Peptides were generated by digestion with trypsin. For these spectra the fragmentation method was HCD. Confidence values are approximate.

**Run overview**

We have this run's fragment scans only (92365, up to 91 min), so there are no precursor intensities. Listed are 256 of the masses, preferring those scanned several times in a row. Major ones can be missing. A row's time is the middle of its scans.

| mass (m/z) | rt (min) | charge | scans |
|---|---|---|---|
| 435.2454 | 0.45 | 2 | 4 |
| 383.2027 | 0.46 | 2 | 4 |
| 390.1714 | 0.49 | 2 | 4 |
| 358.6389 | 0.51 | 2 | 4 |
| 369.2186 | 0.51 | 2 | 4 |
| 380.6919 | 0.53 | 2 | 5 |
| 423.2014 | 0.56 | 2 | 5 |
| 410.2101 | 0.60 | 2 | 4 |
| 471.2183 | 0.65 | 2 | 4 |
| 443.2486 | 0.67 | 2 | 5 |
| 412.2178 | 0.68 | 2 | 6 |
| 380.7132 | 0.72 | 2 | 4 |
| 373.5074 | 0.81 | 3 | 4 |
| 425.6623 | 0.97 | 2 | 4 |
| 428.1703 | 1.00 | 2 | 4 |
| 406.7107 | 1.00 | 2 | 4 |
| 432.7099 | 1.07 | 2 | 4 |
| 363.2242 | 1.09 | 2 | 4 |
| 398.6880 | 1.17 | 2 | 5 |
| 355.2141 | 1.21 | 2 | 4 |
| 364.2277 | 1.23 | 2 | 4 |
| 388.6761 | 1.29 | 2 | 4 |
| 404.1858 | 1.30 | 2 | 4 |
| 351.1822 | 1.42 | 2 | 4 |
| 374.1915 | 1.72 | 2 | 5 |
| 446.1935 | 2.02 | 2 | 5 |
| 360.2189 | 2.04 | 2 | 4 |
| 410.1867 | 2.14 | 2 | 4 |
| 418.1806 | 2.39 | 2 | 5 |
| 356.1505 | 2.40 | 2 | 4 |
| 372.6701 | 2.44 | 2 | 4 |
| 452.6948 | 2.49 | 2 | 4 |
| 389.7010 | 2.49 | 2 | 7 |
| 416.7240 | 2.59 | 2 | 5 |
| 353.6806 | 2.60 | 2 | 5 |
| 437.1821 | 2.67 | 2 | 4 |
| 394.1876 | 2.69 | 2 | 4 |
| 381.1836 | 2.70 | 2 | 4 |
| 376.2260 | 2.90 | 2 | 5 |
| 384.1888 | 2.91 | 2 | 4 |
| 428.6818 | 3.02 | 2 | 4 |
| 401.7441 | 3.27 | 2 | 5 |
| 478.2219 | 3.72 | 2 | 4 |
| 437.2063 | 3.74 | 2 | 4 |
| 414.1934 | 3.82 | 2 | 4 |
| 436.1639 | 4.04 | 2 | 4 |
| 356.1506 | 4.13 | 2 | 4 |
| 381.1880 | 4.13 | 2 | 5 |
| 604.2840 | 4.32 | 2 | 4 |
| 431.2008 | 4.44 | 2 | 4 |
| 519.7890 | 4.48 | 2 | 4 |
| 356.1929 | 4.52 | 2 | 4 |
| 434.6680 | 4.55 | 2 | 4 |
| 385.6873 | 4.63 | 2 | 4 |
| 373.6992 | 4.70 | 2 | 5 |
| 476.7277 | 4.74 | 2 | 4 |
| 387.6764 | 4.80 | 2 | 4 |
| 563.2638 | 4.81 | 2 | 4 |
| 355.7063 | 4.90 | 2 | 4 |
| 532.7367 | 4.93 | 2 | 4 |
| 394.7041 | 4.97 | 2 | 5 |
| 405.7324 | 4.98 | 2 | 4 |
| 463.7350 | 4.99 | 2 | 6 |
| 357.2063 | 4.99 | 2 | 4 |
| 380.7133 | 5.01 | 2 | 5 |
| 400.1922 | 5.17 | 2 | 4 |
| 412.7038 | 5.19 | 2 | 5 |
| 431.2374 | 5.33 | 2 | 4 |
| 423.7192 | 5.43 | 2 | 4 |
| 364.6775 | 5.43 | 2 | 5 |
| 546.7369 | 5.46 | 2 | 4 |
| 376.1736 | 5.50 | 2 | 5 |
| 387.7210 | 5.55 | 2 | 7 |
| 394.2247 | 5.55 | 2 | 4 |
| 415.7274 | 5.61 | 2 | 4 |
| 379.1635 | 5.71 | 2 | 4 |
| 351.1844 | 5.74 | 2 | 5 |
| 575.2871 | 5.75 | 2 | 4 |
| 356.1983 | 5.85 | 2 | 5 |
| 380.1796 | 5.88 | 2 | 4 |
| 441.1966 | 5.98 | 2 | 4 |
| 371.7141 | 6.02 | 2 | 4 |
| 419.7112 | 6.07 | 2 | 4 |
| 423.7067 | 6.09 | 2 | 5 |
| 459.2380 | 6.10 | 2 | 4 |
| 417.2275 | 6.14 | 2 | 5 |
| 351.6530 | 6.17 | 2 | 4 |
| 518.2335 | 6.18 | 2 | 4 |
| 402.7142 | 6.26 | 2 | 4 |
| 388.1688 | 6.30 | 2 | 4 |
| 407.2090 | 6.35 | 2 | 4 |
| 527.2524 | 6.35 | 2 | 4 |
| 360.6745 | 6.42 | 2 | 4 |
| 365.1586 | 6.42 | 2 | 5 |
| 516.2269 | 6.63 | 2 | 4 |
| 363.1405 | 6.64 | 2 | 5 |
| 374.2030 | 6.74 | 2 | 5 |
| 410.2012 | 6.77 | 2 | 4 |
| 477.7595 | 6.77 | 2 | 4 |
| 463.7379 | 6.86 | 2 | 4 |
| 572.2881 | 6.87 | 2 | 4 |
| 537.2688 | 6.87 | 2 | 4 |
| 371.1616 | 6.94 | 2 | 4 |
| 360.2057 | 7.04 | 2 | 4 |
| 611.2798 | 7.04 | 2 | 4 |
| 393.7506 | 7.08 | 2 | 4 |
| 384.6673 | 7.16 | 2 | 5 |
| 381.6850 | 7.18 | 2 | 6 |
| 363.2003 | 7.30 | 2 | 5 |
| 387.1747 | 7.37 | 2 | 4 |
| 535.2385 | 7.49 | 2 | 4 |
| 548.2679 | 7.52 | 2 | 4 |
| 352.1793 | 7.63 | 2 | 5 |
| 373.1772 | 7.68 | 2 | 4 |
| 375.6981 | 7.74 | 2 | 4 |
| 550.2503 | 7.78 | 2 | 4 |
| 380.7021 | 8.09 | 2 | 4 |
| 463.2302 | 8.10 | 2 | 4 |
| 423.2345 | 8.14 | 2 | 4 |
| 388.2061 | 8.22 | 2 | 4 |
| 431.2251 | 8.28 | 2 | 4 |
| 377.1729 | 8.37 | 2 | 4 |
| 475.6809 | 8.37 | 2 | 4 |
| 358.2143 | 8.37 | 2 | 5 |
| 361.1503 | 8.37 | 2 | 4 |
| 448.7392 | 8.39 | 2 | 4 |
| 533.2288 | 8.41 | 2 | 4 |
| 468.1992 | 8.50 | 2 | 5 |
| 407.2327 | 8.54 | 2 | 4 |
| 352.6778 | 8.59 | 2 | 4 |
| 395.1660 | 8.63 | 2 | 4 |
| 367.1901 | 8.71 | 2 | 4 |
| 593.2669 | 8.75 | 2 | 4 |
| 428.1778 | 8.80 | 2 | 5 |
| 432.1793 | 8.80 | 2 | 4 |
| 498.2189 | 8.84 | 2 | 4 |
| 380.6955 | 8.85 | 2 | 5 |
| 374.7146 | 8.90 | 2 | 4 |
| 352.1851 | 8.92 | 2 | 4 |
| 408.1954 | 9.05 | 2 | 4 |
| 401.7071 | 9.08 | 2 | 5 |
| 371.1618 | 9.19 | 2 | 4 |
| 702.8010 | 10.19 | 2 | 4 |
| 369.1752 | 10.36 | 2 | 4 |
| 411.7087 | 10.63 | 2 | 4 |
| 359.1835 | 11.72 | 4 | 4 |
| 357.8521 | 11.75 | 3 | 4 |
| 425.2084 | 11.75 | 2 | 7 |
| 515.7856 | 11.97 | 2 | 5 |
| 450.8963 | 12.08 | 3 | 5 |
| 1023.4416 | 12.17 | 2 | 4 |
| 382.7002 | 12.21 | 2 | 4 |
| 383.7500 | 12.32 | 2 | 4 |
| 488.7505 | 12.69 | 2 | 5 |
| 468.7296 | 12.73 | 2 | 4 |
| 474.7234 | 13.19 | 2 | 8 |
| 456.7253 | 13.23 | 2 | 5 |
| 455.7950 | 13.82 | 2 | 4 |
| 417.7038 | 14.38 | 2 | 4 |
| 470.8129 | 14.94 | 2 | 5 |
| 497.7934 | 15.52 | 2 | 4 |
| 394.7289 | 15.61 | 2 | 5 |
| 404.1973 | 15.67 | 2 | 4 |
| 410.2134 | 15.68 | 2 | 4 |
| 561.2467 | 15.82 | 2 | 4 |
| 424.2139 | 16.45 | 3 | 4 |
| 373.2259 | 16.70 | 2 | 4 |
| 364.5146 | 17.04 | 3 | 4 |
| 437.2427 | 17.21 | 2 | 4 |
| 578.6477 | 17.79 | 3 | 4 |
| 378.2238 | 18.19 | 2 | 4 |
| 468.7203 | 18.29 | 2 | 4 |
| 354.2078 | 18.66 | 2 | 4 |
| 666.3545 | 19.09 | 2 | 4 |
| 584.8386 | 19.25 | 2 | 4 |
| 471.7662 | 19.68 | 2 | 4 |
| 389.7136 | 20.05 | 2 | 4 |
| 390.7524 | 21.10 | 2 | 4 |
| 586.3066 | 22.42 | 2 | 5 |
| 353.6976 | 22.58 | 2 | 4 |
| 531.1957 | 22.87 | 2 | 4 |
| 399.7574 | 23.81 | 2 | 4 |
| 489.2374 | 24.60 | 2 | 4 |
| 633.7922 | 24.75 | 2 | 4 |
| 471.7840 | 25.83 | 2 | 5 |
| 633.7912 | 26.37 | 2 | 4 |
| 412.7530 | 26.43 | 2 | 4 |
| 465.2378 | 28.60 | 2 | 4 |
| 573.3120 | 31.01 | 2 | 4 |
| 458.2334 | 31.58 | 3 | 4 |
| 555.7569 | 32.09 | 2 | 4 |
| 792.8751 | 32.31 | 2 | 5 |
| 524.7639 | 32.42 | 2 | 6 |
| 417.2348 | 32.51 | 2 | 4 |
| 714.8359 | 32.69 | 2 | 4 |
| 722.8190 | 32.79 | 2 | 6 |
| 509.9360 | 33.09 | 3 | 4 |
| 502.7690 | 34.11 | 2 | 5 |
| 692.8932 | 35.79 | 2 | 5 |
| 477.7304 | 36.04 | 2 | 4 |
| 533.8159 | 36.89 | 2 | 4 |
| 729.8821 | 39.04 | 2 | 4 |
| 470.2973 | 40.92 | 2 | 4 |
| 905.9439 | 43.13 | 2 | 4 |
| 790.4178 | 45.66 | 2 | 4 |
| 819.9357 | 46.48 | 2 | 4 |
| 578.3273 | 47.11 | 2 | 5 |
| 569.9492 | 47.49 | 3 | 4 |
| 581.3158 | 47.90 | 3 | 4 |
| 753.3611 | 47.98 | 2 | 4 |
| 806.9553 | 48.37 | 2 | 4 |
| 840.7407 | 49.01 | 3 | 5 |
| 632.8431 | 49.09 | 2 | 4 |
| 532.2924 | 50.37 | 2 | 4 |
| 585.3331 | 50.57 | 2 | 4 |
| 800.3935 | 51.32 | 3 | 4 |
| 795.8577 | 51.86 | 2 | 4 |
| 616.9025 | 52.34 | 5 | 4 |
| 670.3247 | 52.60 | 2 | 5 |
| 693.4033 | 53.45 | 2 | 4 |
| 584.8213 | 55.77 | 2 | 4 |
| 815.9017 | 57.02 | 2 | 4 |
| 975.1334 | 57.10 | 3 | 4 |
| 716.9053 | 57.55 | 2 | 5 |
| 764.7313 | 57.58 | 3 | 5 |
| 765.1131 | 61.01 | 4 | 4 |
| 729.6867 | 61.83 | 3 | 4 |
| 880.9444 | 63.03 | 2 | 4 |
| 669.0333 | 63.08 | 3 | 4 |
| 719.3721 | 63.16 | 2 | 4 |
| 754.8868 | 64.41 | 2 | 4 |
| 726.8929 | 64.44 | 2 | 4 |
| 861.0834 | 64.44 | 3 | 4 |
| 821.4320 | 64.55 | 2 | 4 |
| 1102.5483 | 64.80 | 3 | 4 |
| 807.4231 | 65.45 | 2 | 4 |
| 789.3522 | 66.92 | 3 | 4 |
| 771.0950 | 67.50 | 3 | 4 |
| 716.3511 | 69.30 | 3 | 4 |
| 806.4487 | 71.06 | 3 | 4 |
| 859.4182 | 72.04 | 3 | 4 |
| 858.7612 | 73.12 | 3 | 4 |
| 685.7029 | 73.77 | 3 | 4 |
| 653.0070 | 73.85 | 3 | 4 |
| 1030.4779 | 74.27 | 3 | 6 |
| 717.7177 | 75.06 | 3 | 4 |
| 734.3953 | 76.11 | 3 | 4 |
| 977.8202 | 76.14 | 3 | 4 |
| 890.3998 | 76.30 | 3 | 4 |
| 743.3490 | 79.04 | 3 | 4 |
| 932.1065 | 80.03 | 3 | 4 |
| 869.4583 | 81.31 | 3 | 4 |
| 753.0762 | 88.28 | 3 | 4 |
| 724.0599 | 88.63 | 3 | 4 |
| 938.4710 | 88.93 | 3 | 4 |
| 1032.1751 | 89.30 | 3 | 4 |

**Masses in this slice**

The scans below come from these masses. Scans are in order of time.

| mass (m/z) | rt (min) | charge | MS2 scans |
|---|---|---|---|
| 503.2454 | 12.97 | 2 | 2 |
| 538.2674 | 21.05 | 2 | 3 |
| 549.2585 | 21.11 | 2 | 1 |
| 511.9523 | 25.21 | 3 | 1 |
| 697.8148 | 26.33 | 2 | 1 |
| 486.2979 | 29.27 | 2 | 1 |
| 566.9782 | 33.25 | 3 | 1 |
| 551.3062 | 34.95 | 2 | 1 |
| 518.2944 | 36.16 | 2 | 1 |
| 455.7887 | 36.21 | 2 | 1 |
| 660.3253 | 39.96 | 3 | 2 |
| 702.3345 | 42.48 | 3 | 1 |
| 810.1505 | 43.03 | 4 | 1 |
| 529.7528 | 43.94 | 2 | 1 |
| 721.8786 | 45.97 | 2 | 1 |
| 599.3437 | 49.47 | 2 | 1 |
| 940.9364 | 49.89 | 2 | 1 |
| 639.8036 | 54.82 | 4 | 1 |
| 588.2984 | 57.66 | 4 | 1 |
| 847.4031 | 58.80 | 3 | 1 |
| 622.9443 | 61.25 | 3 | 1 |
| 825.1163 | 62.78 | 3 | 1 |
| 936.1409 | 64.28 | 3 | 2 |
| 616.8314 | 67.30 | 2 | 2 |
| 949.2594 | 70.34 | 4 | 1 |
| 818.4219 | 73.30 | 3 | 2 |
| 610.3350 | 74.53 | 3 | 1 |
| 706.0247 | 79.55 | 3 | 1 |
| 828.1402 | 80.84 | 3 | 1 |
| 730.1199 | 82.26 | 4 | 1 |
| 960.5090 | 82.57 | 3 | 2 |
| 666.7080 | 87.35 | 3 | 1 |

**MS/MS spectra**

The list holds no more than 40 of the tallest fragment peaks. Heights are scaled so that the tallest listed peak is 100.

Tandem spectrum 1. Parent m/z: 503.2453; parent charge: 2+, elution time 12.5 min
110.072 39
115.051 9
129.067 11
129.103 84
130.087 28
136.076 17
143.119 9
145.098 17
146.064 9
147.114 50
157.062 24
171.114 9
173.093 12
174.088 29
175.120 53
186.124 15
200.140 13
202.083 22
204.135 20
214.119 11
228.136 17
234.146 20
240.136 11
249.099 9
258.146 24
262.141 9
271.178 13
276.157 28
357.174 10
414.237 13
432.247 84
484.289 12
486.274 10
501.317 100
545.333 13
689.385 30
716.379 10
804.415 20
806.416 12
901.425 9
Fragment matches:
| m/z | ion |
|---|---|
| 129.103 | y(1)-18 |
| 130.087 | y(1)-17 |
| 147.114 | y(1) |
| 174.088 | a(2) |
| 202.083 | b(2) |
| 234.146 | y(2) |
| 240.136 | internal GSL-18 |
| 258.146 | internal GSL |
| 414.237 | y(4)-18 |
| 432.247 | y(4) |
| 545.333 | y(5) |
| 689.385 | y(7) |
| 804.415 | y(8) |
Top hit: NSN[+0.9840]GSLPTSK
Match confidence: 99%
Competing matches: nothing close

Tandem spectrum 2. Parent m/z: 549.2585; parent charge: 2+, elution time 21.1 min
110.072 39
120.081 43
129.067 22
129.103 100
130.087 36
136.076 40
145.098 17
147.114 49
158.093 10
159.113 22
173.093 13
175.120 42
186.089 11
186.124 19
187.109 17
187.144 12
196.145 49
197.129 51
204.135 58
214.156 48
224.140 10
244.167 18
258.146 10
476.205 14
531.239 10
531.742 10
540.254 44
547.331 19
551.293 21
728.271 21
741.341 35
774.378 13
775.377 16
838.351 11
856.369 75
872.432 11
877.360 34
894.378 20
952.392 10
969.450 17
Fragment matches:
| m/z | ion |
|---|---|
| 129.103 | y(1)-18 |
| 130.087 | y(1)-17 |
| 147.114 | y(1) |
| 186.124 | y(2)-18 |
| 187.109 | y(2)-17 |
| 204.135 | y(2) |
| 214.156 | a(2) |
| 224.140 | b(2)-18 |
| 540.254 | precursor-18^2 |
| 741.341 | y(7) |
| 838.351 | y(8)-18 |
| 856.369 | y(8) |
| 877.360 | b(8)-17 |
| 894.378 | b(8) |
| 969.450 | y(9) |
Top hit: QIDGTELDGK plus a sodium ion in place of a proton (+21.982 Da), site not determined
Match confidence: 90%
Competing matches: nothing close

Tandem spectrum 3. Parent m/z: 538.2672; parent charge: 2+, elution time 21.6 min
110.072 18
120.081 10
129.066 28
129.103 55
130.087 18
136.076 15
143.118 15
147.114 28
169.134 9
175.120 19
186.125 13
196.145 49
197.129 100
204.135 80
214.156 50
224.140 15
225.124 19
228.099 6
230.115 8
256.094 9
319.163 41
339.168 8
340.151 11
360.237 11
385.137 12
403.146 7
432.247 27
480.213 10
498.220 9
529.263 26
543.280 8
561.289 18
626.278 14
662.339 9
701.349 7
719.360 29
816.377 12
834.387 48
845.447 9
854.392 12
Against scan 2, the neutral mass is about 21.98 Da lighter. Recurring here: that scan's y(1) and y(2). Shifted by that mass: that scan's y(7) to 719.360, y(8) to 834.387.
Fragment matches:
| m/z | ion |
|---|---|
| 129.103 | y(1)-18 |
| 130.087 | y(1)-17 |
| 147.114 | y(1) |
| 186.125 | y(2)-18 |
| 204.135 | y(2) |
| 214.156 | a(2) |
| 224.140 | b(2)-18 |
| 225.124 | b(2)-17 |
| 319.163 | y(3) |
| 339.168 | b(3)-18 |
| 340.151 | b(3)-17 |
| 403.146 | internal DGTE |
| 432.247 | y(4) |
| 498.220 | b(5)-17 |
| 529.263 | precursor-18^2 |
| 543.280 | y(5)-18 |
| 561.289 | y(5) |
| 626.278 | b(6)-18 |
| 662.339 | y(6) |
| 701.349 | y(7)-18 |
| 719.360 | y(7) |
| 816.377 | y(8)-18 |
| 834.387 | y(8) |
| 854.392 | b(8)-18 |
Top hit: QIDGTELDGK
Match confidence: 99%
Competing matches: nothing close

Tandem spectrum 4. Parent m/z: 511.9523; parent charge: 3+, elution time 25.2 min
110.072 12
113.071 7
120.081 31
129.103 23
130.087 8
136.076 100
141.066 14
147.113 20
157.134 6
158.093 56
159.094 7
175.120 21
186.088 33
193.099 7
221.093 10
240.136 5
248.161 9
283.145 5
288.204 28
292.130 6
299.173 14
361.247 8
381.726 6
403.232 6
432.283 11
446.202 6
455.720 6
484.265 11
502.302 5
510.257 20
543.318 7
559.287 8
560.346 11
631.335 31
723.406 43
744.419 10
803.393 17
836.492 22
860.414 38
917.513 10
Fragment matches:
| m/z | ion |
|---|---|
| 110.072 | immonium H |
| 120.081 | immonium F |
| 158.093 | y(1)-17 |
| 159.094 | immonium W |
| 175.120 | y(1) |
| 484.265 | y(4) |
| 631.335 | y(5) |
| 744.419 | y(6) |
Top hit: KHQPWLIFTAHR
Match confidence: 90%
Competing matches: nothing close
Another precursor seems to contribute: NALYQATIK [z=2] - y(1) 147.113, b(2) 186.088, b(3) 299.173, y(3) 361.247, y(4) 432.283, y(6) 723.406, y(7) 836.492

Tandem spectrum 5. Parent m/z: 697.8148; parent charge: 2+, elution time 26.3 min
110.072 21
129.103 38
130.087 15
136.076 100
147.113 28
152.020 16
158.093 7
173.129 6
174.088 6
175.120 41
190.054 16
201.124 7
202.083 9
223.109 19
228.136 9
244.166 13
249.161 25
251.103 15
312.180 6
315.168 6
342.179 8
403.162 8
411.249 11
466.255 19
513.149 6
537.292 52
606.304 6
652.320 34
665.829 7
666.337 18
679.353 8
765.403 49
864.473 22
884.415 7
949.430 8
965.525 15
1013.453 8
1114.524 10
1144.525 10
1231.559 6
Fragment matches: no assignments
Top hit: no peptide assigned

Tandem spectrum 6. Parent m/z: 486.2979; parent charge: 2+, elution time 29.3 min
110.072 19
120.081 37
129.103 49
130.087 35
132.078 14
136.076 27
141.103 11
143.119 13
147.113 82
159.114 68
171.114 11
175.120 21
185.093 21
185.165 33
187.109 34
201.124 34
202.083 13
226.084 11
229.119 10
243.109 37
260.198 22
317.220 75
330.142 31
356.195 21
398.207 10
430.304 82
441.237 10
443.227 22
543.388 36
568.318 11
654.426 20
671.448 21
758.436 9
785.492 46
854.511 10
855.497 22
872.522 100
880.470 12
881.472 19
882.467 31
Fragment matches:
| m/z | ion |
|---|---|
| 129.103 | y(1)-18 |
| 130.087 | y(1)-17 |
| 143.119 | internal IG-28 |
| 147.113 | y(1) |
| 159.114 | a(2) |
| 171.114 | internal IG |
| 187.109 | b(2) |
| 202.083 | internal SN |
| 243.109 | internal NQ |
| 260.198 | y(2) |
| 317.220 | y(3) |
| 330.142 | internal SNQ |
| 356.195 | internal NQI |
| 430.304 | y(4) |
| 443.227 | internal SNQI |
| 543.388 | y(5) |
| 654.426 | y(6)-17 |
| 671.448 | y(6) |
| 785.492 | y(7) |
| 854.511 | y(8)-18 |
| 855.497 | y(8)-17 |
| 872.522 | y(8) |
Top hit: VSNQIIGLK
Match confidence: 99%
Competing matches: nothing close

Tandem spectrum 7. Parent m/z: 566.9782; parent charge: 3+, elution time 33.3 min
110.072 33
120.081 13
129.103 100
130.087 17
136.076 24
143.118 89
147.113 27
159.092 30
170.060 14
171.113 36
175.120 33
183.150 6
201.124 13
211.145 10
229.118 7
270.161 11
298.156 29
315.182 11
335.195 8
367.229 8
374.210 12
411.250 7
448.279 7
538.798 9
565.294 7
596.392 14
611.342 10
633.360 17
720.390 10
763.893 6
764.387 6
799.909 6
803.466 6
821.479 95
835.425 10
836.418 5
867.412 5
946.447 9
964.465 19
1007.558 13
Fragment matches:
| m/z | ion |
|---|---|
| 110.072 | immonium H |
| 120.081 | immonium F |
| 129.103 | y(1)-18 |
| 130.087 | y(1)-17 |
| 147.113 | y(1) |
| 367.229 | b(7)^2 |
| 538.798 | b(10)^2 |
| 596.392 | b(6) |
| 867.412 | y(7) |
Top hit: RIVGVAHVEDFESIK
Match confidence: 90%
Competing matches: nothing close

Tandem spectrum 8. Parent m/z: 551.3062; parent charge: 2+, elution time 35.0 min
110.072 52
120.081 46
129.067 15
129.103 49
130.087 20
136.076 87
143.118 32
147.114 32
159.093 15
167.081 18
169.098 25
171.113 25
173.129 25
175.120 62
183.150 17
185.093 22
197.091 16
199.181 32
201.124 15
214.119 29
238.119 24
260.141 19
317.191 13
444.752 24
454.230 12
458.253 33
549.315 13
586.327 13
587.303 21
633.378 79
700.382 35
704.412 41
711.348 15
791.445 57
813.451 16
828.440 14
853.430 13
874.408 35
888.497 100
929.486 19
Fragment matches:
| m/z | ion |
|---|---|
| 120.081 | immonium F |
| 175.120 | y(1) |
| 197.091 | b(2)-17 |
| 214.119 | b(2) |
| 317.191 | y(5)^2 |
| 444.752 | y(8)^2 |
| 454.230 | internal PSAPT |
| 633.378 | y(5) |
| 704.412 | y(6) |
| 791.445 | y(7) |
| 888.497 | y(8) |
Top hit: VNPSAPTIFR
Match confidence: 99%
Competing matches: nothing close

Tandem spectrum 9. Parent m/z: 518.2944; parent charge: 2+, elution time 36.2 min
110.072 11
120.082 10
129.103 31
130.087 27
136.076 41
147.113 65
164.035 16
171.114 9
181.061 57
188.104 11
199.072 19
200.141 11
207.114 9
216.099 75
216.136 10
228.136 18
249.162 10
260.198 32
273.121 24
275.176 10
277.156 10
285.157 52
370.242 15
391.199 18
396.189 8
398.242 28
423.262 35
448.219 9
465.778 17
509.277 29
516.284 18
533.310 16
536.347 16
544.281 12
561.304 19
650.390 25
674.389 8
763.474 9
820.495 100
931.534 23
Fragment matches:
| m/z | ion |
|---|---|
| 129.103 | y(1)-18 |
| 130.087 | y(1)-17 |
| 136.076 | immonium Y |
| 147.113 | y(1) |
| 171.114 | internal GL |
| 188.104 | a(2) |
| 199.072 | b(2)-17 |
| 200.141 | internal LN-28 |
| 216.099 | b(2) |
| 228.136 | internal LN |
| 249.162 | internal LY-28 |
| 260.198 | y(2) |
| 273.121 | b(3) |
| 277.156 | internal LY |
| 285.157 | internal GLN |
| 391.199 | internal NLY |
| 398.242 | internal GLNL |
| 423.262 | y(3) |
| 536.347 | y(4) |
| 650.390 | y(5) |
| 763.474 | y(6) |
| 820.495 | y(7) |
| 931.534 | y(8)-17 |
Top hit: SQGLNLYIK
Match confidence: 99%
Competing matches: nothing close

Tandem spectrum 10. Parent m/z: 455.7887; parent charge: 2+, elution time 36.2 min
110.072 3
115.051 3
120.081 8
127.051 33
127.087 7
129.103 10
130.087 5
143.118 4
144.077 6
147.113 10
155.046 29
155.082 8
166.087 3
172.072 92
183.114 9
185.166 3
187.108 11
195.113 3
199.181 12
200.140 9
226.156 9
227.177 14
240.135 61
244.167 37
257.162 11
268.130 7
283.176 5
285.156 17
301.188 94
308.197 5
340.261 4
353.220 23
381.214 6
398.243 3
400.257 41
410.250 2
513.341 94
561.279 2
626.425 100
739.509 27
Fragment matches:
| m/z | ion |
|---|---|
| 129.103 | y(1)-18 |
| 130.087 | y(1)-17 |
| 144.077 | a(2) |
| 147.113 | y(1) |
| 155.046 | b(2)-17 |
| 172.072 | b(2) |
| 199.181 | internal LL-28 |
| 227.177 | internal LL |
| 257.162 | a(3) |
| 268.130 | b(3)-17 |
| 285.156 | b(3) |
| 381.214 | b(4)-17 |
| 398.243 | b(4) |
| 513.341 | y(5) |
| 626.425 | y(6) |
| 739.509 | y(7) |
Top hit: GNLLPVAVK
Match confidence: 95%
Competing matches: nothing close

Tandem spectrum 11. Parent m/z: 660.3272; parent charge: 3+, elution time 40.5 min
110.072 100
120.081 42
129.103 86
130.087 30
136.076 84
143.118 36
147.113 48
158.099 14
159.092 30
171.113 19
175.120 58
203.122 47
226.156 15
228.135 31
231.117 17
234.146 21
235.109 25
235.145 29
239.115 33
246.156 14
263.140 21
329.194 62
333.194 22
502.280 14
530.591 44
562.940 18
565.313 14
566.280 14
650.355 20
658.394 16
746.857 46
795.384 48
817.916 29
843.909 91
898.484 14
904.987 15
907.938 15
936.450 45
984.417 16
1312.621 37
Fragment matches:
| m/z | ion |
|---|---|
| 136.076 | immonium Y |
| 175.120 | y(1) |
| 203.122 | a(2) |
| 231.117 | b(2) |
| 565.313 | y(4) |
| 817.916 | y(14)^2 |
| 1312.621 | y(11) |
Top hit: MVNPPKPGDISYDQYVR
Match confidence: 90%
Competing matches: nothing close

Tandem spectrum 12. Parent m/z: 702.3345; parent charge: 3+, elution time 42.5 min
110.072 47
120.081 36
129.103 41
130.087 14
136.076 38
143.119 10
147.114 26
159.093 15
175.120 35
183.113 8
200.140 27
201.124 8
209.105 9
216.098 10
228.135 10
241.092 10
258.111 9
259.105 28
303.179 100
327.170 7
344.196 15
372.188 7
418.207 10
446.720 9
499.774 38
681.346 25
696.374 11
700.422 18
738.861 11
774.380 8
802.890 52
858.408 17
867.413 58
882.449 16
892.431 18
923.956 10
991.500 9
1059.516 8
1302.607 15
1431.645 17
Fragment matches:
| m/z | ion |
|---|---|
| 120.081 | immonium F |
| 175.120 | y(1) |
| 200.140 | internal NI-28 |
| 228.135 | internal NI |
| 241.092 | b(3)-18 |
| 258.111 | internal EGA |
| 259.105 | b(3) |
| 303.179 | y(2) |
| 344.196 | a(4) |
| 372.188 | b(4) |
| 418.207 | y(3) |
| 499.774 | y(8)^2 |
| 681.346 | y(11)^2 |
| 738.861 | y(12)^2 |
| 774.380 | y(13)^2 |
| 802.890 | y(14)^2 |
| 858.408 | y(15)-18^2 |
| 867.413 | y(15)^2 |
| 882.449 | y(7)-17 |
| 923.956 | y(16)^2 |
Top hit: GSNIEGADFTDVPLRDDQR
Match confidence: 99%
Competing matches: nothing close

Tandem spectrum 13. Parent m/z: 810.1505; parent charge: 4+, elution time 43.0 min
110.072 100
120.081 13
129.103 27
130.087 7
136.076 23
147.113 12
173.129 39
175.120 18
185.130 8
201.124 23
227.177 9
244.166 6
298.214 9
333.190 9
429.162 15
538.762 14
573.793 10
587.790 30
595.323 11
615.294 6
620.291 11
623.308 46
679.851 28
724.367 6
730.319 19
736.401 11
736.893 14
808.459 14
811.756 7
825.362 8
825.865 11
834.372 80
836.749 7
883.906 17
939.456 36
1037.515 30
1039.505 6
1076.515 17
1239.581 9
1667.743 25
Fragment matches:
| m/z | ion |
|---|---|
| 110.072 | immonium H |
| 136.076 | immonium Y |
| 173.129 | a(2) |
| 175.120 | y(1) |
| 185.130 | internal AL |
| 201.124 | b(2) |
| 227.177 | internal LL |
| 298.214 | internal ALL |
| 333.190 | y(3) |
| 429.162 | internal PSED |
| 538.762 | y(9)^2 |
| 587.790 | b(11)^2 |
| 595.323 | y(5) |
| 620.291 | y(10)^2 |
| 623.308 | b(12)^2 |
| 679.851 | b(13)^2 |
| 724.367 | y(6) |
| 730.319 | b(7) |
| 825.362 | y(14)-18^2 |
| 825.865 | y(14)-17^2 |
| 834.372 | y(14)^2 |
| 883.906 | y(15)^2 |
| 939.456 | y(8) |
| 1037.515 | b(10) |
| 1076.515 | y(9) |
| 1239.581 | y(10) |
| 1667.743 | y(14) |
Top hit: SLMSSHSPPLHALLVPSEDYHQSEYVSAR
Match confidence: 80%
Competing matches: SLM[+15.9949]SAHSPPLHALIVPSEDYHQSEYVSAR - 5%

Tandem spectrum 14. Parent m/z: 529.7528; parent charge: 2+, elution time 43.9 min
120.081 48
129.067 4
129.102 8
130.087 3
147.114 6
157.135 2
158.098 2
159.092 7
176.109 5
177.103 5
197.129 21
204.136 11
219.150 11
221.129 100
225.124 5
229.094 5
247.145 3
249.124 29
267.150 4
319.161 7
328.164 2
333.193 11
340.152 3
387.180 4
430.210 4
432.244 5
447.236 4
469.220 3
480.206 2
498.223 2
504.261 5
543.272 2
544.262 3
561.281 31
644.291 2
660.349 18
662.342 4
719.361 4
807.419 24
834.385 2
Compared with scan 3, the neutral mass is about 17.03 Da lighter. Recurring here: scan 3's y(1), y(2), y(3), y(4), y(5), y(6), y(7) and y(8).
Fragment matches:
| m/z | ion |
|---|---|
| 129.102 | y(1)-18 |
| 130.087 | y(1)-17 |
| 147.114 | y(1) |
| 197.129 | a(2) |
| 204.136 | y(2) |
| 225.124 | b(2) |
| 319.161 | y(3) |
| 340.152 | b(3) |
| 432.244 | y(4) |
| 480.206 | b(5)-18 |
| 498.223 | b(5) |
| 543.272 | y(5)-18 |
| 544.262 | y(5)-17 |
| 561.281 | y(5) |
| 662.342 | y(6) |
| 719.361 | y(7) |
| 834.385 | y(8) |
Top hit: [-17.0265]-QIDGTELDGK
Match confidence: 99%
Competing matches: nothing close

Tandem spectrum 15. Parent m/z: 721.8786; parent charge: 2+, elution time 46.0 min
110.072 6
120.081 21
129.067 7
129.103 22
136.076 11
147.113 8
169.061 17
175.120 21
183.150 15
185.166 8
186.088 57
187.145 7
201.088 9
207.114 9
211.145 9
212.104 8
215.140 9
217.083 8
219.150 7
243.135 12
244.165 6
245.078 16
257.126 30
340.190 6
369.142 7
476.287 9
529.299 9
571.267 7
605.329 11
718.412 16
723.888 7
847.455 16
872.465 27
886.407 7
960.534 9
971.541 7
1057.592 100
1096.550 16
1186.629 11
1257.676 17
Fragment matches:
| m/z | ion |
|---|---|
| 169.061 | b(2)-17 |
| 175.120 | y(1) |
| 183.150 | internal PL-28 |
| 186.088 | b(2) |
| 187.145 | internal LT-28 |
| 201.088 | internal AE |
| 211.145 | internal PL |
| 215.140 | internal LT |
| 217.083 | internal ES |
| 243.135 | internal LE |
| 257.126 | b(3) |
| 340.190 | internal EPL |
| 369.142 | b(4)-17 |
| 476.287 | y(4) |
| 529.299 | y(9)^2 |
| 605.329 | y(5) |
| 718.412 | y(6) |
| 847.455 | y(7) |
| 960.534 | y(8) |
| 1057.592 | y(9) |
| 1186.629 | y(10) |
| 1257.676 | y(11) |
Top hit: GQAEPLEIESLTR
Match confidence: 99%
Competing matches: nothing close

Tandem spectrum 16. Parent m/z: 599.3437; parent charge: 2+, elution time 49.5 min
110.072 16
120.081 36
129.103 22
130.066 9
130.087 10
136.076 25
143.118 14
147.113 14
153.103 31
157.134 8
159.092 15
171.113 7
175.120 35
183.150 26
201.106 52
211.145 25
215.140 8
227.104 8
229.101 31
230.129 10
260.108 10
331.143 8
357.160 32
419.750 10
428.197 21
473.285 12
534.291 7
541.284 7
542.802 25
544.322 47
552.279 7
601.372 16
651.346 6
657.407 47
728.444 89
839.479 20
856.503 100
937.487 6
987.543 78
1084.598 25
Fragment matches:
| m/z | ion |
|---|---|
| 175.120 | y(1) |
| 183.150 | a(2) |
| 201.106 | internal PM-28 |
| 211.145 | b(2) |
| 229.101 | internal PM |
| 260.108 | internal MQ |
| 331.143 | internal MQA |
| 357.160 | internal PMQ |
| 428.197 | internal PMQA |
| 473.285 | y(4) |
| 534.291 | y(10)-17^2 |
| 541.284 | b(5) |
| 542.802 | y(10)^2 |
| 544.322 | y(5) |
| 657.407 | y(6) |
| 728.444 | y(7) |
| 839.479 | y(8)-17 |
| 856.503 | y(8) |
| 987.543 | y(9) |
| 1084.598 | y(10) |
Top hit: IPMQAIANALR
Match confidence: 99%
Competing matches: nothing close

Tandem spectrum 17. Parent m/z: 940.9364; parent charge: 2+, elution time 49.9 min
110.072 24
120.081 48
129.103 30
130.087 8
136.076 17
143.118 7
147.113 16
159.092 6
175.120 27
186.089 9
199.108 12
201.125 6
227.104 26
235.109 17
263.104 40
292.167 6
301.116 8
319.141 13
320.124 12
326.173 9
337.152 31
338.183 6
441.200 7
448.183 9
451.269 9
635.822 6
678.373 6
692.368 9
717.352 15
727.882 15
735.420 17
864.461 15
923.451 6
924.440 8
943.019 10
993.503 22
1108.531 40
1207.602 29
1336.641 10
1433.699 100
Fragment matches:
| m/z | ion |
|---|---|
| 120.081 | immonium F |
| 136.076 | immonium Y |
| 175.120 | y(1) |
| 186.089 | internal GQ |
| 199.108 | internal PE-28 |
| 227.104 | internal PE |
| 235.109 | a(2) |
| 263.104 | b(2) |
| 301.116 | internal DGQ |
| 320.124 | b(3) |
| 326.173 | internal PEV |
| 338.183 | y(2) |
| 441.200 | internal PEVD |
| 448.183 | b(4) |
| 451.269 | y(3) |
| 717.352 | y(12)^2 |
| 735.420 | y(6) |
| 864.461 | y(7) |
| 993.503 | y(8) |
| 1108.531 | y(9) |
| 1207.602 | y(10) |
| 1336.641 | y(11) |
| 1433.699 | y(12) |
Top hit: FDGQPEVDEEGNILYR
Match confidence: 99%
Competing matches: nothing close

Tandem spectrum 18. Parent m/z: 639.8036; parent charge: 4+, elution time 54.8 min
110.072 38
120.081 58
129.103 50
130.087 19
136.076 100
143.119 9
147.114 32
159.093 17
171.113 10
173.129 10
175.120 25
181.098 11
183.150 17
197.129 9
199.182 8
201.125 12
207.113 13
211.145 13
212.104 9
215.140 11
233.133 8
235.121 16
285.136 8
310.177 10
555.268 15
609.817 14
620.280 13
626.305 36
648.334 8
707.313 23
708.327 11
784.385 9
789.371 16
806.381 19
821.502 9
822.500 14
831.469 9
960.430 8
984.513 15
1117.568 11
Fragment matches:
| m/z | ion |
|---|---|
| 110.072 | immonium H |
| 120.081 | immonium F |
| 129.103 | y(1)-18 |
| 130.087 | y(1)-17 |
| 136.076 | immonium Y |
| 147.114 | y(1) |
| 173.129 | internal IS-28 |
| 201.125 | internal IS |
| 235.121 | internal PH |
| 285.136 | b(2) |
| 310.177 | y(2) |
| 555.268 | b(5) |
| 609.817 | y(10)^2 |
| 626.305 | b(6) |
| 789.371 | b(7) |
| 984.513 | y(8) |
Top hit: HFGVNAYM[+15.9949]ISSDPHSIMTE[+14.0157]VYK
Match confidence: 35%
Competing matches: nothing close

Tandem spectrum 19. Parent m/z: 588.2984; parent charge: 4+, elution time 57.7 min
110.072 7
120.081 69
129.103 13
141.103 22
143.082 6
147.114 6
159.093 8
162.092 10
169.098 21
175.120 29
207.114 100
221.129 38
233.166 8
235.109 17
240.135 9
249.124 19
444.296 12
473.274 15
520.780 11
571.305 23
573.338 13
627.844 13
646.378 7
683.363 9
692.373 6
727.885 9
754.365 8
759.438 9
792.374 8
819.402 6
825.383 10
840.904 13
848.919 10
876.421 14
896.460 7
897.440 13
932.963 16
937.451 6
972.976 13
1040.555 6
Fragment matches:
| m/z | ion |
|---|---|
| 110.072 | immonium H |
| 159.093 | immonium W |
| 175.120 | y(1) |
| 520.780 | y(9)^2 |
| 571.305 | y(10)^2 |
| 627.844 | y(11)^2 |
| 683.363 | y(12)-18^2 |
| 692.373 | y(12)^2 |
| 727.885 | y(13)^2 |
| 754.365 | b(7) |
| 759.438 | y(6) |
| 825.383 | b(8) |
| 1040.555 | y(9) |
Top hit: DPLNWGAAAAELTGSHLDEVKR
Match confidence: 90%
Competing matches: nothing close

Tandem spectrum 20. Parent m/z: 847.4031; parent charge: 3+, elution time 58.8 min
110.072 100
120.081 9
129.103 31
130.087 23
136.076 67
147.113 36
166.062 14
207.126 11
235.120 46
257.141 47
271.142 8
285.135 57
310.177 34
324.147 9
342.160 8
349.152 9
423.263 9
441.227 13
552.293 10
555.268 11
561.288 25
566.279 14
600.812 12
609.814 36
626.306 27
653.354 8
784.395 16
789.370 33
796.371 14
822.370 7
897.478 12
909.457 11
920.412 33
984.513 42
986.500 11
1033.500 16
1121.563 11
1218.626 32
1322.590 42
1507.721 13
Fragment matches:
| m/z | ion |
|---|---|
| 110.072 | immonium H |
| 120.081 | immonium F |
| 129.103 | y(1)-18 |
| 130.087 | y(1)-17 |
| 136.076 | immonium Y |
| 147.113 | y(1) |
| 207.126 | internal PH-28 |
| 235.120 | internal PH |
| 257.141 | a(2) |
| 271.142 | internal GVN |
| 285.135 | b(2) |
| 310.177 | y(2) |
| 324.147 | b(3)-18 |
| 342.160 | b(3) |
| 349.152 | internal NAY |
| 441.227 | b(4) |
| 555.268 | b(5) |
| 561.288 | y(9)^2 |
| 566.279 | internal PHSIM |
| 600.812 | y(10)-18^2 |
| 609.814 | y(10)^2 |
| 626.306 | b(6) |
| 653.354 | y(5) |
| 784.395 | y(6) |
| 789.370 | b(7) |
| 822.370 | b(15)^2 |
| 897.478 | y(7) |
| 920.412 | b(8) |
| 984.513 | y(8) |
| 1033.500 | b(9) |
| 1121.563 | y(9) |
| 1218.626 | y(10) |
| 1322.590 | b(12) |
| 1507.721 | y(13) |
Top hit: HFGVNAYMISSDPHSIMTE[+14.0157]VYK
Match confidence: 70%
Competing matches: nothing close

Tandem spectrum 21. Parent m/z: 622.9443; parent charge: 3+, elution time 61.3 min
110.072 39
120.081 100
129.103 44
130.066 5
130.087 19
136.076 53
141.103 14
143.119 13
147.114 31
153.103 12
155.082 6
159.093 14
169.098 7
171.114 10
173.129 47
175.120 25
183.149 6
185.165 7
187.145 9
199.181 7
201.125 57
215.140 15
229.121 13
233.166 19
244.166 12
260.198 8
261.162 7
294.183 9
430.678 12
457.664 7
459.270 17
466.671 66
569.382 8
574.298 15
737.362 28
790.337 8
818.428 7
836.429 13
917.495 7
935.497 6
Fragment matches:
| m/z | ion |
|---|---|
| 120.081 | immonium F |
| 136.076 | immonium Y |
| 175.120 | y(1) |
| 459.270 | y(4) |
| 574.298 | y(5) |
| 737.362 | y(6) |
| 790.337 | y(14)^2 |
| 836.429 | y(7) |
| 917.495 | y(8)-18 |
| 935.497 | y(8) |
Top hit: SSLSAEGFDVVYDINGR + a calcium ion in place of two protons (+37.947 Da) (site open)
Match confidence: 40%
Competing matches: nothing close

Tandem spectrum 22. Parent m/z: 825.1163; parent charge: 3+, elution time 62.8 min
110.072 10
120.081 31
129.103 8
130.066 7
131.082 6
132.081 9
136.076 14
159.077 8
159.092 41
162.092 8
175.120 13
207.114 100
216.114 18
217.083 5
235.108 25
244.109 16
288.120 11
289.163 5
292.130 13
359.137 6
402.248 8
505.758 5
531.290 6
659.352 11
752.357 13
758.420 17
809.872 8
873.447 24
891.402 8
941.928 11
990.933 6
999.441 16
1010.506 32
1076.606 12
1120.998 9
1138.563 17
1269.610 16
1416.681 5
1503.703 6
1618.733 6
Fragment matches:
| m/z | ion |
|---|---|
| 110.072 | immonium H |
| 129.103 | y(1)-18 |
| 131.082 | a(2) |
| 136.076 | immonium Y |
| 159.077 | b(2) |
| 288.120 | b(3) |
| 1076.606 | y(10) |
Top hit: SAEVVSLLQYHAVPSYTPIGTLK
Match confidence: 60%
Competing matches: nothing close

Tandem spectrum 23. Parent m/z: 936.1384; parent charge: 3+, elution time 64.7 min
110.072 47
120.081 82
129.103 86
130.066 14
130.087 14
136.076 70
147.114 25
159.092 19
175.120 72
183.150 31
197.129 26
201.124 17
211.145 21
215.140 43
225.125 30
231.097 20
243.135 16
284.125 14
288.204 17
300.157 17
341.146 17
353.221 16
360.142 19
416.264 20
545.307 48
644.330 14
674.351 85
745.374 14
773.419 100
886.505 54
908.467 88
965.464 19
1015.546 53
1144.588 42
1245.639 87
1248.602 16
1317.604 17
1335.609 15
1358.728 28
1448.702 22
Fragment matches:
| m/z | ion |
|---|---|
| 136.076 | immonium Y |
| 175.120 | y(1) |
| 197.129 | internal IT-18 |
| 201.124 | internal SL |
| 215.140 | internal IT |
| 225.125 | internal EL-18 |
| 231.097 | internal TE |
| 243.135 | internal EL |
| 284.125 | internal PAD |
| 288.204 | y(2) |
| 341.146 | internal GPAD |
| 360.142 | internal TEE |
| 416.264 | y(3) |
| 545.307 | y(4) |
| 644.330 | b(6) |
| 674.351 | y(5) |
| 745.374 | b(7) |
| 773.419 | y(6) |
| 886.505 | y(7) |
| 965.464 | b(9) |
| 1015.546 | y(8) |
| 1144.588 | y(9) |
| 1245.639 | y(10) |
| 1317.604 | b(13)-18 |
| 1335.609 | b(13) |
| 1358.728 | y(11) |
| 1448.702 | b(14) |
Top hit: SKLDEATYGPADSLITEELVEEQIR
Match confidence: 98%
Competing matches: nothing close

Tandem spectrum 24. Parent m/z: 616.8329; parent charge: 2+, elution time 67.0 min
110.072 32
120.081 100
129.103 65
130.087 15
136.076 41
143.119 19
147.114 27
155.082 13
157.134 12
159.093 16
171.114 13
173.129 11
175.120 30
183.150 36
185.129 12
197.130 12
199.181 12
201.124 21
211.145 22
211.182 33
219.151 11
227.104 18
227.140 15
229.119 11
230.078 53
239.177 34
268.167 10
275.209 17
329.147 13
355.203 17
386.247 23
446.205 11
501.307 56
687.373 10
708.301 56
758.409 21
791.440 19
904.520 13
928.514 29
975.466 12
Fragment matches:
| m/z | ion |
|---|---|
| 129.103 | y(1)-18 |
| 130.087 | y(1)-17 |
| 147.114 | y(1) |
| 230.078 | b(2) |
| 329.147 | b(3) |
| 791.440 | y(7) |
| 904.520 | y(8) |
Top hit: DNVIAIMLDTK
Match confidence: 90%
Competing matches: nothing close

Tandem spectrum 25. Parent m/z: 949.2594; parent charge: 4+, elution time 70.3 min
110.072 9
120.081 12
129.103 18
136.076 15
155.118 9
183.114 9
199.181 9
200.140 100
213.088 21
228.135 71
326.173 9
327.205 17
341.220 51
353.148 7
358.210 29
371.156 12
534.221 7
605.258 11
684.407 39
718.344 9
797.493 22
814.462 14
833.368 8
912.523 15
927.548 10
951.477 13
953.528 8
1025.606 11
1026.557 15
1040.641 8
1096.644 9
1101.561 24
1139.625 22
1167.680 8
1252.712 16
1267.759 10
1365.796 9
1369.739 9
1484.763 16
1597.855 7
Fragment matches:
| m/z | ion |
|---|---|
| 120.081 | immonium F |
| 129.103 | y(1)-18 |
| 136.076 | immonium Y |
| 200.140 | a(2) |
| 213.088 | internal PD |
| 228.135 | b(2) |
| 326.173 | internal IPD |
| 327.205 | internal PTK |
| 341.220 | b(3) |
| 358.210 | y(3) |
| 371.156 | internal PGSE |
| 534.221 | internal PGSEY |
| 605.258 | internal PGSEYA |
| 684.407 | y(6) |
| 797.493 | y(7) |
| 912.523 | y(8) |
| 1025.606 | y(9) |
| 1096.644 | y(10) |
| 1101.561 | y(21)^2 |
| 1167.680 | y(11) |
| 1267.759 | b(12) |
| 1369.739 | y(13) |
| 1484.763 | y(14) |
| 1597.855 | y(15) |
Top hit: NILISVGGRPFIPDIPGSEYAIDSDAALDLPTKPNK
Match confidence: 90%
Competing matches: nothing close

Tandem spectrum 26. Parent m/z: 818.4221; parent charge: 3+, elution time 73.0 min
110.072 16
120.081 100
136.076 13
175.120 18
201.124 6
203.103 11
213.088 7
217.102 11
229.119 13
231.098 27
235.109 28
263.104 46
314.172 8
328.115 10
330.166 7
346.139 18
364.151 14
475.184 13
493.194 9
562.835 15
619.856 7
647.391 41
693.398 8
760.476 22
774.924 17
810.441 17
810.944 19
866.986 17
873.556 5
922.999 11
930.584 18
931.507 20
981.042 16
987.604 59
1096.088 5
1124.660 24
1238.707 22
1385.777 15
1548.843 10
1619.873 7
Fragment matches:
| m/z | ion |
|---|---|
| 110.072 | immonium H |
| 120.081 | immonium F |
| 136.076 | immonium Y |
| 175.120 | y(1) |
| 201.124 | internal EV-28 |
| 203.103 | internal TE-28 |
| 213.088 | internal TE-18 |
| 229.119 | internal EV |
| 231.098 | internal TE |
| 235.109 | a(2) |
| 263.104 | b(2) |
| 314.172 | internal ELA |
| 330.166 | internal TEV |
| 346.139 | b(3)-18 |
| 364.151 | b(3) |
| 475.184 | b(4)-18 |
| 493.194 | b(4) |
| 562.835 | y(10)^2 |
| 619.856 | y(11)^2 |
| 647.391 | y(5) |
| 693.398 | y(12)^2 |
| 760.476 | y(6) |
| 774.924 | y(13)^2 |
| 810.441 | y(14)^2 |
| 810.944 | y(14)^2 iso1 |
| 866.986 | y(15)^2 |
| 873.556 | y(7) |
| 922.999 | y(16)-17^2 |
| 930.584 | y(8) |
| 931.507 | y(16)^2 |
| 981.042 | y(17)^2 |
| 987.604 | y(9) |
| 1096.088 | y(19)^2 |
| 1124.660 | y(10) |
| 1238.707 | y(11) |
| 1385.777 | y(12) |
| 1548.843 | y(13) |
| 1619.873 | y(14) |
Top hit: FDTEVELAYFNHGGILPYVIR
Match confidence: 99%
Competing matches: nothing close

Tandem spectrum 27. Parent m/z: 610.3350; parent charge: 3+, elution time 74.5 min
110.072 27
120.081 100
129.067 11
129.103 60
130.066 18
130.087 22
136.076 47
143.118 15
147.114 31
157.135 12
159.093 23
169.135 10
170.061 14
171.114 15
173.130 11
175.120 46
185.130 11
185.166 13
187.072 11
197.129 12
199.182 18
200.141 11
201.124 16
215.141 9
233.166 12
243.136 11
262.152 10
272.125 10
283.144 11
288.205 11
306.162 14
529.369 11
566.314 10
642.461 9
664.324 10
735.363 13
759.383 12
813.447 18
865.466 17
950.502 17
Fragment matches: no assignments
Top hit: unassigned

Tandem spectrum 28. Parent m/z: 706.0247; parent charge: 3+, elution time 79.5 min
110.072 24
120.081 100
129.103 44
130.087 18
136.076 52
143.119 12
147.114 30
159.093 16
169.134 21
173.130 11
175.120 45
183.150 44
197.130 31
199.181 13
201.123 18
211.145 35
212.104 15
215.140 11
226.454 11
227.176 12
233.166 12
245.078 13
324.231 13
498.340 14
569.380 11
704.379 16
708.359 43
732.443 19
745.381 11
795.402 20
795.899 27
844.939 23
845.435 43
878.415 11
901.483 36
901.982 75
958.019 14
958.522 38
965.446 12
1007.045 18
Fragment matches:
| m/z | ion |
|---|---|
| 129.103 | y(1)-18 |
| 130.087 | y(1)-17 |
| 147.114 | y(1) |
| 212.104 | b(2) |
| 878.415 | y(8) |
| 965.446 | y(9) |
Top hit: NPAILLLDEATSALDSESEK
Match confidence: 60%
Competing matches: nothing close

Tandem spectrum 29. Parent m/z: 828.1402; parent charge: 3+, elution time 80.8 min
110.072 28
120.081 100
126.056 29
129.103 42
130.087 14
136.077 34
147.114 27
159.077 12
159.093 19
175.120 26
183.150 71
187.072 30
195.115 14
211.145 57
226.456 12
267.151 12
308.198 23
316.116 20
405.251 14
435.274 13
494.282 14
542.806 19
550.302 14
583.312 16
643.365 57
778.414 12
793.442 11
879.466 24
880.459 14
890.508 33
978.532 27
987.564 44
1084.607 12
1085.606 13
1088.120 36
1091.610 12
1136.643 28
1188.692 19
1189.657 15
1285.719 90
Fragment matches:
| m/z | ion |
|---|---|
| 120.081 | immonium F |
| 175.120 | y(1) |
| 183.150 | a(2) |
| 195.115 | internal PP |
| 211.145 | b(2) |
| 308.198 | b(3) |
| 405.251 | b(4) |
| 435.274 | y(3) |
| 550.302 | y(4) |
| 583.312 | internal PEKLD |
| 643.365 | y(11)^2 |
| 778.414 | y(6) |
| 879.466 | y(7) |
| 978.532 | y(8) |
| 1088.120 | y(19)^2 |
| 1091.610 | y(9) |
| 1136.643 | y(20)^2 |
| 1285.719 | y(11) |
Top hit: LPPPPLPEKLDPPIVTLDDLFR
Match confidence: 98%
Competing matches: nothing close

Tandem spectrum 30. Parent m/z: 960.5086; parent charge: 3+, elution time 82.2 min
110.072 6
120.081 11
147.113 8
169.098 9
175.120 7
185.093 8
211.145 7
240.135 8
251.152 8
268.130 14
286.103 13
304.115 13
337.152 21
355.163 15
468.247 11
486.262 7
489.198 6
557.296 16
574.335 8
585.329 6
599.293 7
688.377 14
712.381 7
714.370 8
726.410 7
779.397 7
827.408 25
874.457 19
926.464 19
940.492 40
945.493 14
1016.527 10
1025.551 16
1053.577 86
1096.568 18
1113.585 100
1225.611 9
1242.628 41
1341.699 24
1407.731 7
Fragment matches:
| m/z | ion |
|---|---|
| 110.072 | immonium H |
| 120.081 | immonium F |
| 169.098 | internal PA |
| 175.120 | y(1) |
| 185.093 | internal PS |
| 211.145 | internal LP |
| 240.135 | internal PAA |
| 251.152 | b(2) |
| 486.262 | internal PSTSL |
| 557.296 | y(10)^2 |
| 574.335 | y(5) |
| 585.329 | internal PSTSLV |
| 599.293 | b(5) |
| 688.377 | y(6) |
| 712.381 | b(6) |
| 827.408 | b(7) |
| 874.457 | y(7) |
| 940.492 | b(8) |
| 945.493 | y(8) |
| 1016.527 | y(9) |
| 1053.577 | b(9) |
| 1096.568 | b(20)^2 |
| 1113.585 | y(10) |
| 1225.611 | y(11)-17 |
| 1242.628 | y(11) |
| 1341.699 | y(12) |
| 1407.731 | b(13)-18 |
Top hit: HISNFLDLLPSTSLVEPAAWNAQLSR
Match confidence: 99%
Competing matches: nothing close

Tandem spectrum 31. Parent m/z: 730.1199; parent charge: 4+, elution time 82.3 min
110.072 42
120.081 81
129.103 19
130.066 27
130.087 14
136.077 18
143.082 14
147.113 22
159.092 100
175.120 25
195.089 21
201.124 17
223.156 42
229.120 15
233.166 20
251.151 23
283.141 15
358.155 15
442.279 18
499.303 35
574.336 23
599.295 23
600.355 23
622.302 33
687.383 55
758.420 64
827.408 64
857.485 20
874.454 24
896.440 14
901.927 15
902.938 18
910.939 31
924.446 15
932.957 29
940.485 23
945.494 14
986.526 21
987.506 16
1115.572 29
Fragment matches:
| m/z | ion |
|---|---|
| 110.072 | immonium H |
| 120.081 | immonium F |
| 143.082 | internal AA |
| 159.092 | immonium W |
| 175.120 | y(1) |
| 201.124 | internal IS |
| 223.156 | a(2) |
| 229.120 | internal LD |
| 251.151 | b(2) |
| 574.336 | y(5) |
| 599.295 | b(5) |
| 827.408 | b(7) |
| 874.454 | y(7) |
| 902.938 | b(16)^2 |
| 924.446 | y(17)-17^2 |
| 932.957 | y(17)^2 |
| 940.485 | b(8) |
| 945.494 | y(8) |
| 1115.572 | b(20)^2 |
Top hit: HISNFLDLLPSTSLVEPAAWNAQLSR with a potassium ion in place of a proton (+37.956 Da); the site is not settled
Match confidence: 40%
Competing matches: nothing close

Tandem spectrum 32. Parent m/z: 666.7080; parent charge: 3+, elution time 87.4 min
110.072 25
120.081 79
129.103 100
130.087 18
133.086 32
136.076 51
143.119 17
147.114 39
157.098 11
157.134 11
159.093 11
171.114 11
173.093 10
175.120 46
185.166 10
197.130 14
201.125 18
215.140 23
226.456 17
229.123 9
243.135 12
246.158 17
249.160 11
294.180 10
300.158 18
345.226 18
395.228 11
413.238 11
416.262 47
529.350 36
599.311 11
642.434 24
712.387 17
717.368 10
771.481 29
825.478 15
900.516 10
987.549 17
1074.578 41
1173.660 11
Fragment matches:
| m/z | ion |
|---|---|
| 143.119 | internal LG-28 |
| 171.114 | internal LG |
| 175.120 | y(1) |
| 215.140 | a(2) |
| 243.135 | b(2) |
| 246.158 | y(2) |
| 300.158 | b(3) |
| 345.226 | y(3) |
| 395.228 | b(4)-18 |
| 413.238 | b(4) |
| 416.262 | y(4) |
| 529.350 | y(5) |
| 642.434 | y(6) |
| 712.387 | b(7) |
| 771.481 | y(7) |
| 825.478 | b(8) |
| 900.516 | y(8) |
| 987.549 | y(9) |
| 1074.578 | y(10) |
| 1173.660 | y(11) |
Top hit: ELGLIDAIVSSEELLAVAR
Match confidence: 99%
Competing matches: nothing close

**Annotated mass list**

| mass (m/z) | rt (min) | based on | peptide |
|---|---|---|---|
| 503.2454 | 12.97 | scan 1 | NSN[+0.9840]GSLPTSK |
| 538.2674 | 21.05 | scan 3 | QIDGTELDGK |
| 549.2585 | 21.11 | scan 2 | QIDGTELDGK with a sodium ion in place of a proton (+21.982 Da); the site is not settled |
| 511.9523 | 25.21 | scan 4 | KHQPWLIFTAHR |
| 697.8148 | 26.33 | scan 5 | not assigned |
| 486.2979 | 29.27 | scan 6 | VSNQIIGLK |
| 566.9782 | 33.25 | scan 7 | RIVGVAHVEDFESIK |
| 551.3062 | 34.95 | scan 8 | VNPSAPTIFR |
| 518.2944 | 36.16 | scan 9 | SQGLNLYIK |
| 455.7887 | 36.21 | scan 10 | GNLLPVAVK |
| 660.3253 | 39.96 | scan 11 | MVNPPKPGDISYDQYVR |
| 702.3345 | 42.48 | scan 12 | GSNIEGADFTDVPLRDDQR |
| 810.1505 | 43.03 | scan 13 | SLMSSHSPPLHALLVPSEDYHQSEYVSAR (uncertain) |
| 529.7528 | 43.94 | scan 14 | [-17.0265]-QIDGTELDGK |
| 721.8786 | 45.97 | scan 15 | GQAEPLEIESLTR |
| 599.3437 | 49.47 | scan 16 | IPMQAIANALR |
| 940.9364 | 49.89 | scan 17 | FDGQPEVDEEGNILYR |
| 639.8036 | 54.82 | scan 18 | HFGVNAYM[+15.9949]ISSDPHSIMTE[+14.0157]VYK (only a guess) |
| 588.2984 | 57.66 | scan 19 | DPLNWGAAAAELTGSHLDEVKR |
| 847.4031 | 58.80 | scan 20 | HFGVNAYMISSDPHSIMTE[+14.0157]VYK (uncertain) |
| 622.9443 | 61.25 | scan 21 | SSLSAEGFDVVYDINGR + a calcium ion in place of two protons (+37.947 Da) (site open) (only a guess) |
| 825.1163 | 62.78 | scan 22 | SAEVVSLLQYHAVPSYTPIGTLK (uncertain) |
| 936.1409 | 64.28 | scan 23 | SKLDEATYGPADSLITEELVEEQIR |
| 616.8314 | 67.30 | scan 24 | DNVIAIMLDTK |
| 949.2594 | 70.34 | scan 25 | NILISVGGRPFIPDIPGSEYAIDSDAALDLPTKPNK |
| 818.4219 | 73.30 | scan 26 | FDTEVELAYFNHGGILPYVIR |
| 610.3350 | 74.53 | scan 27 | not assigned |
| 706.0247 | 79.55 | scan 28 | NPAILLLDEATSALDSESEK (uncertain) |
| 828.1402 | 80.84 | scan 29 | LPPPPLPEKLDPPIVTLDDLFR |
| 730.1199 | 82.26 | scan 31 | HISNFLDLLPSTSLVEPAAWNAQLSR + a potassium ion in place of a proton (+37.956 Da) (site open) (only a guess) |
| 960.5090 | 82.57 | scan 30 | HISNFLDLLPSTSLVEPAAWNAQLSR |
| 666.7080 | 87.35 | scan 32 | ELGLIDAIVSSEELLAVAR |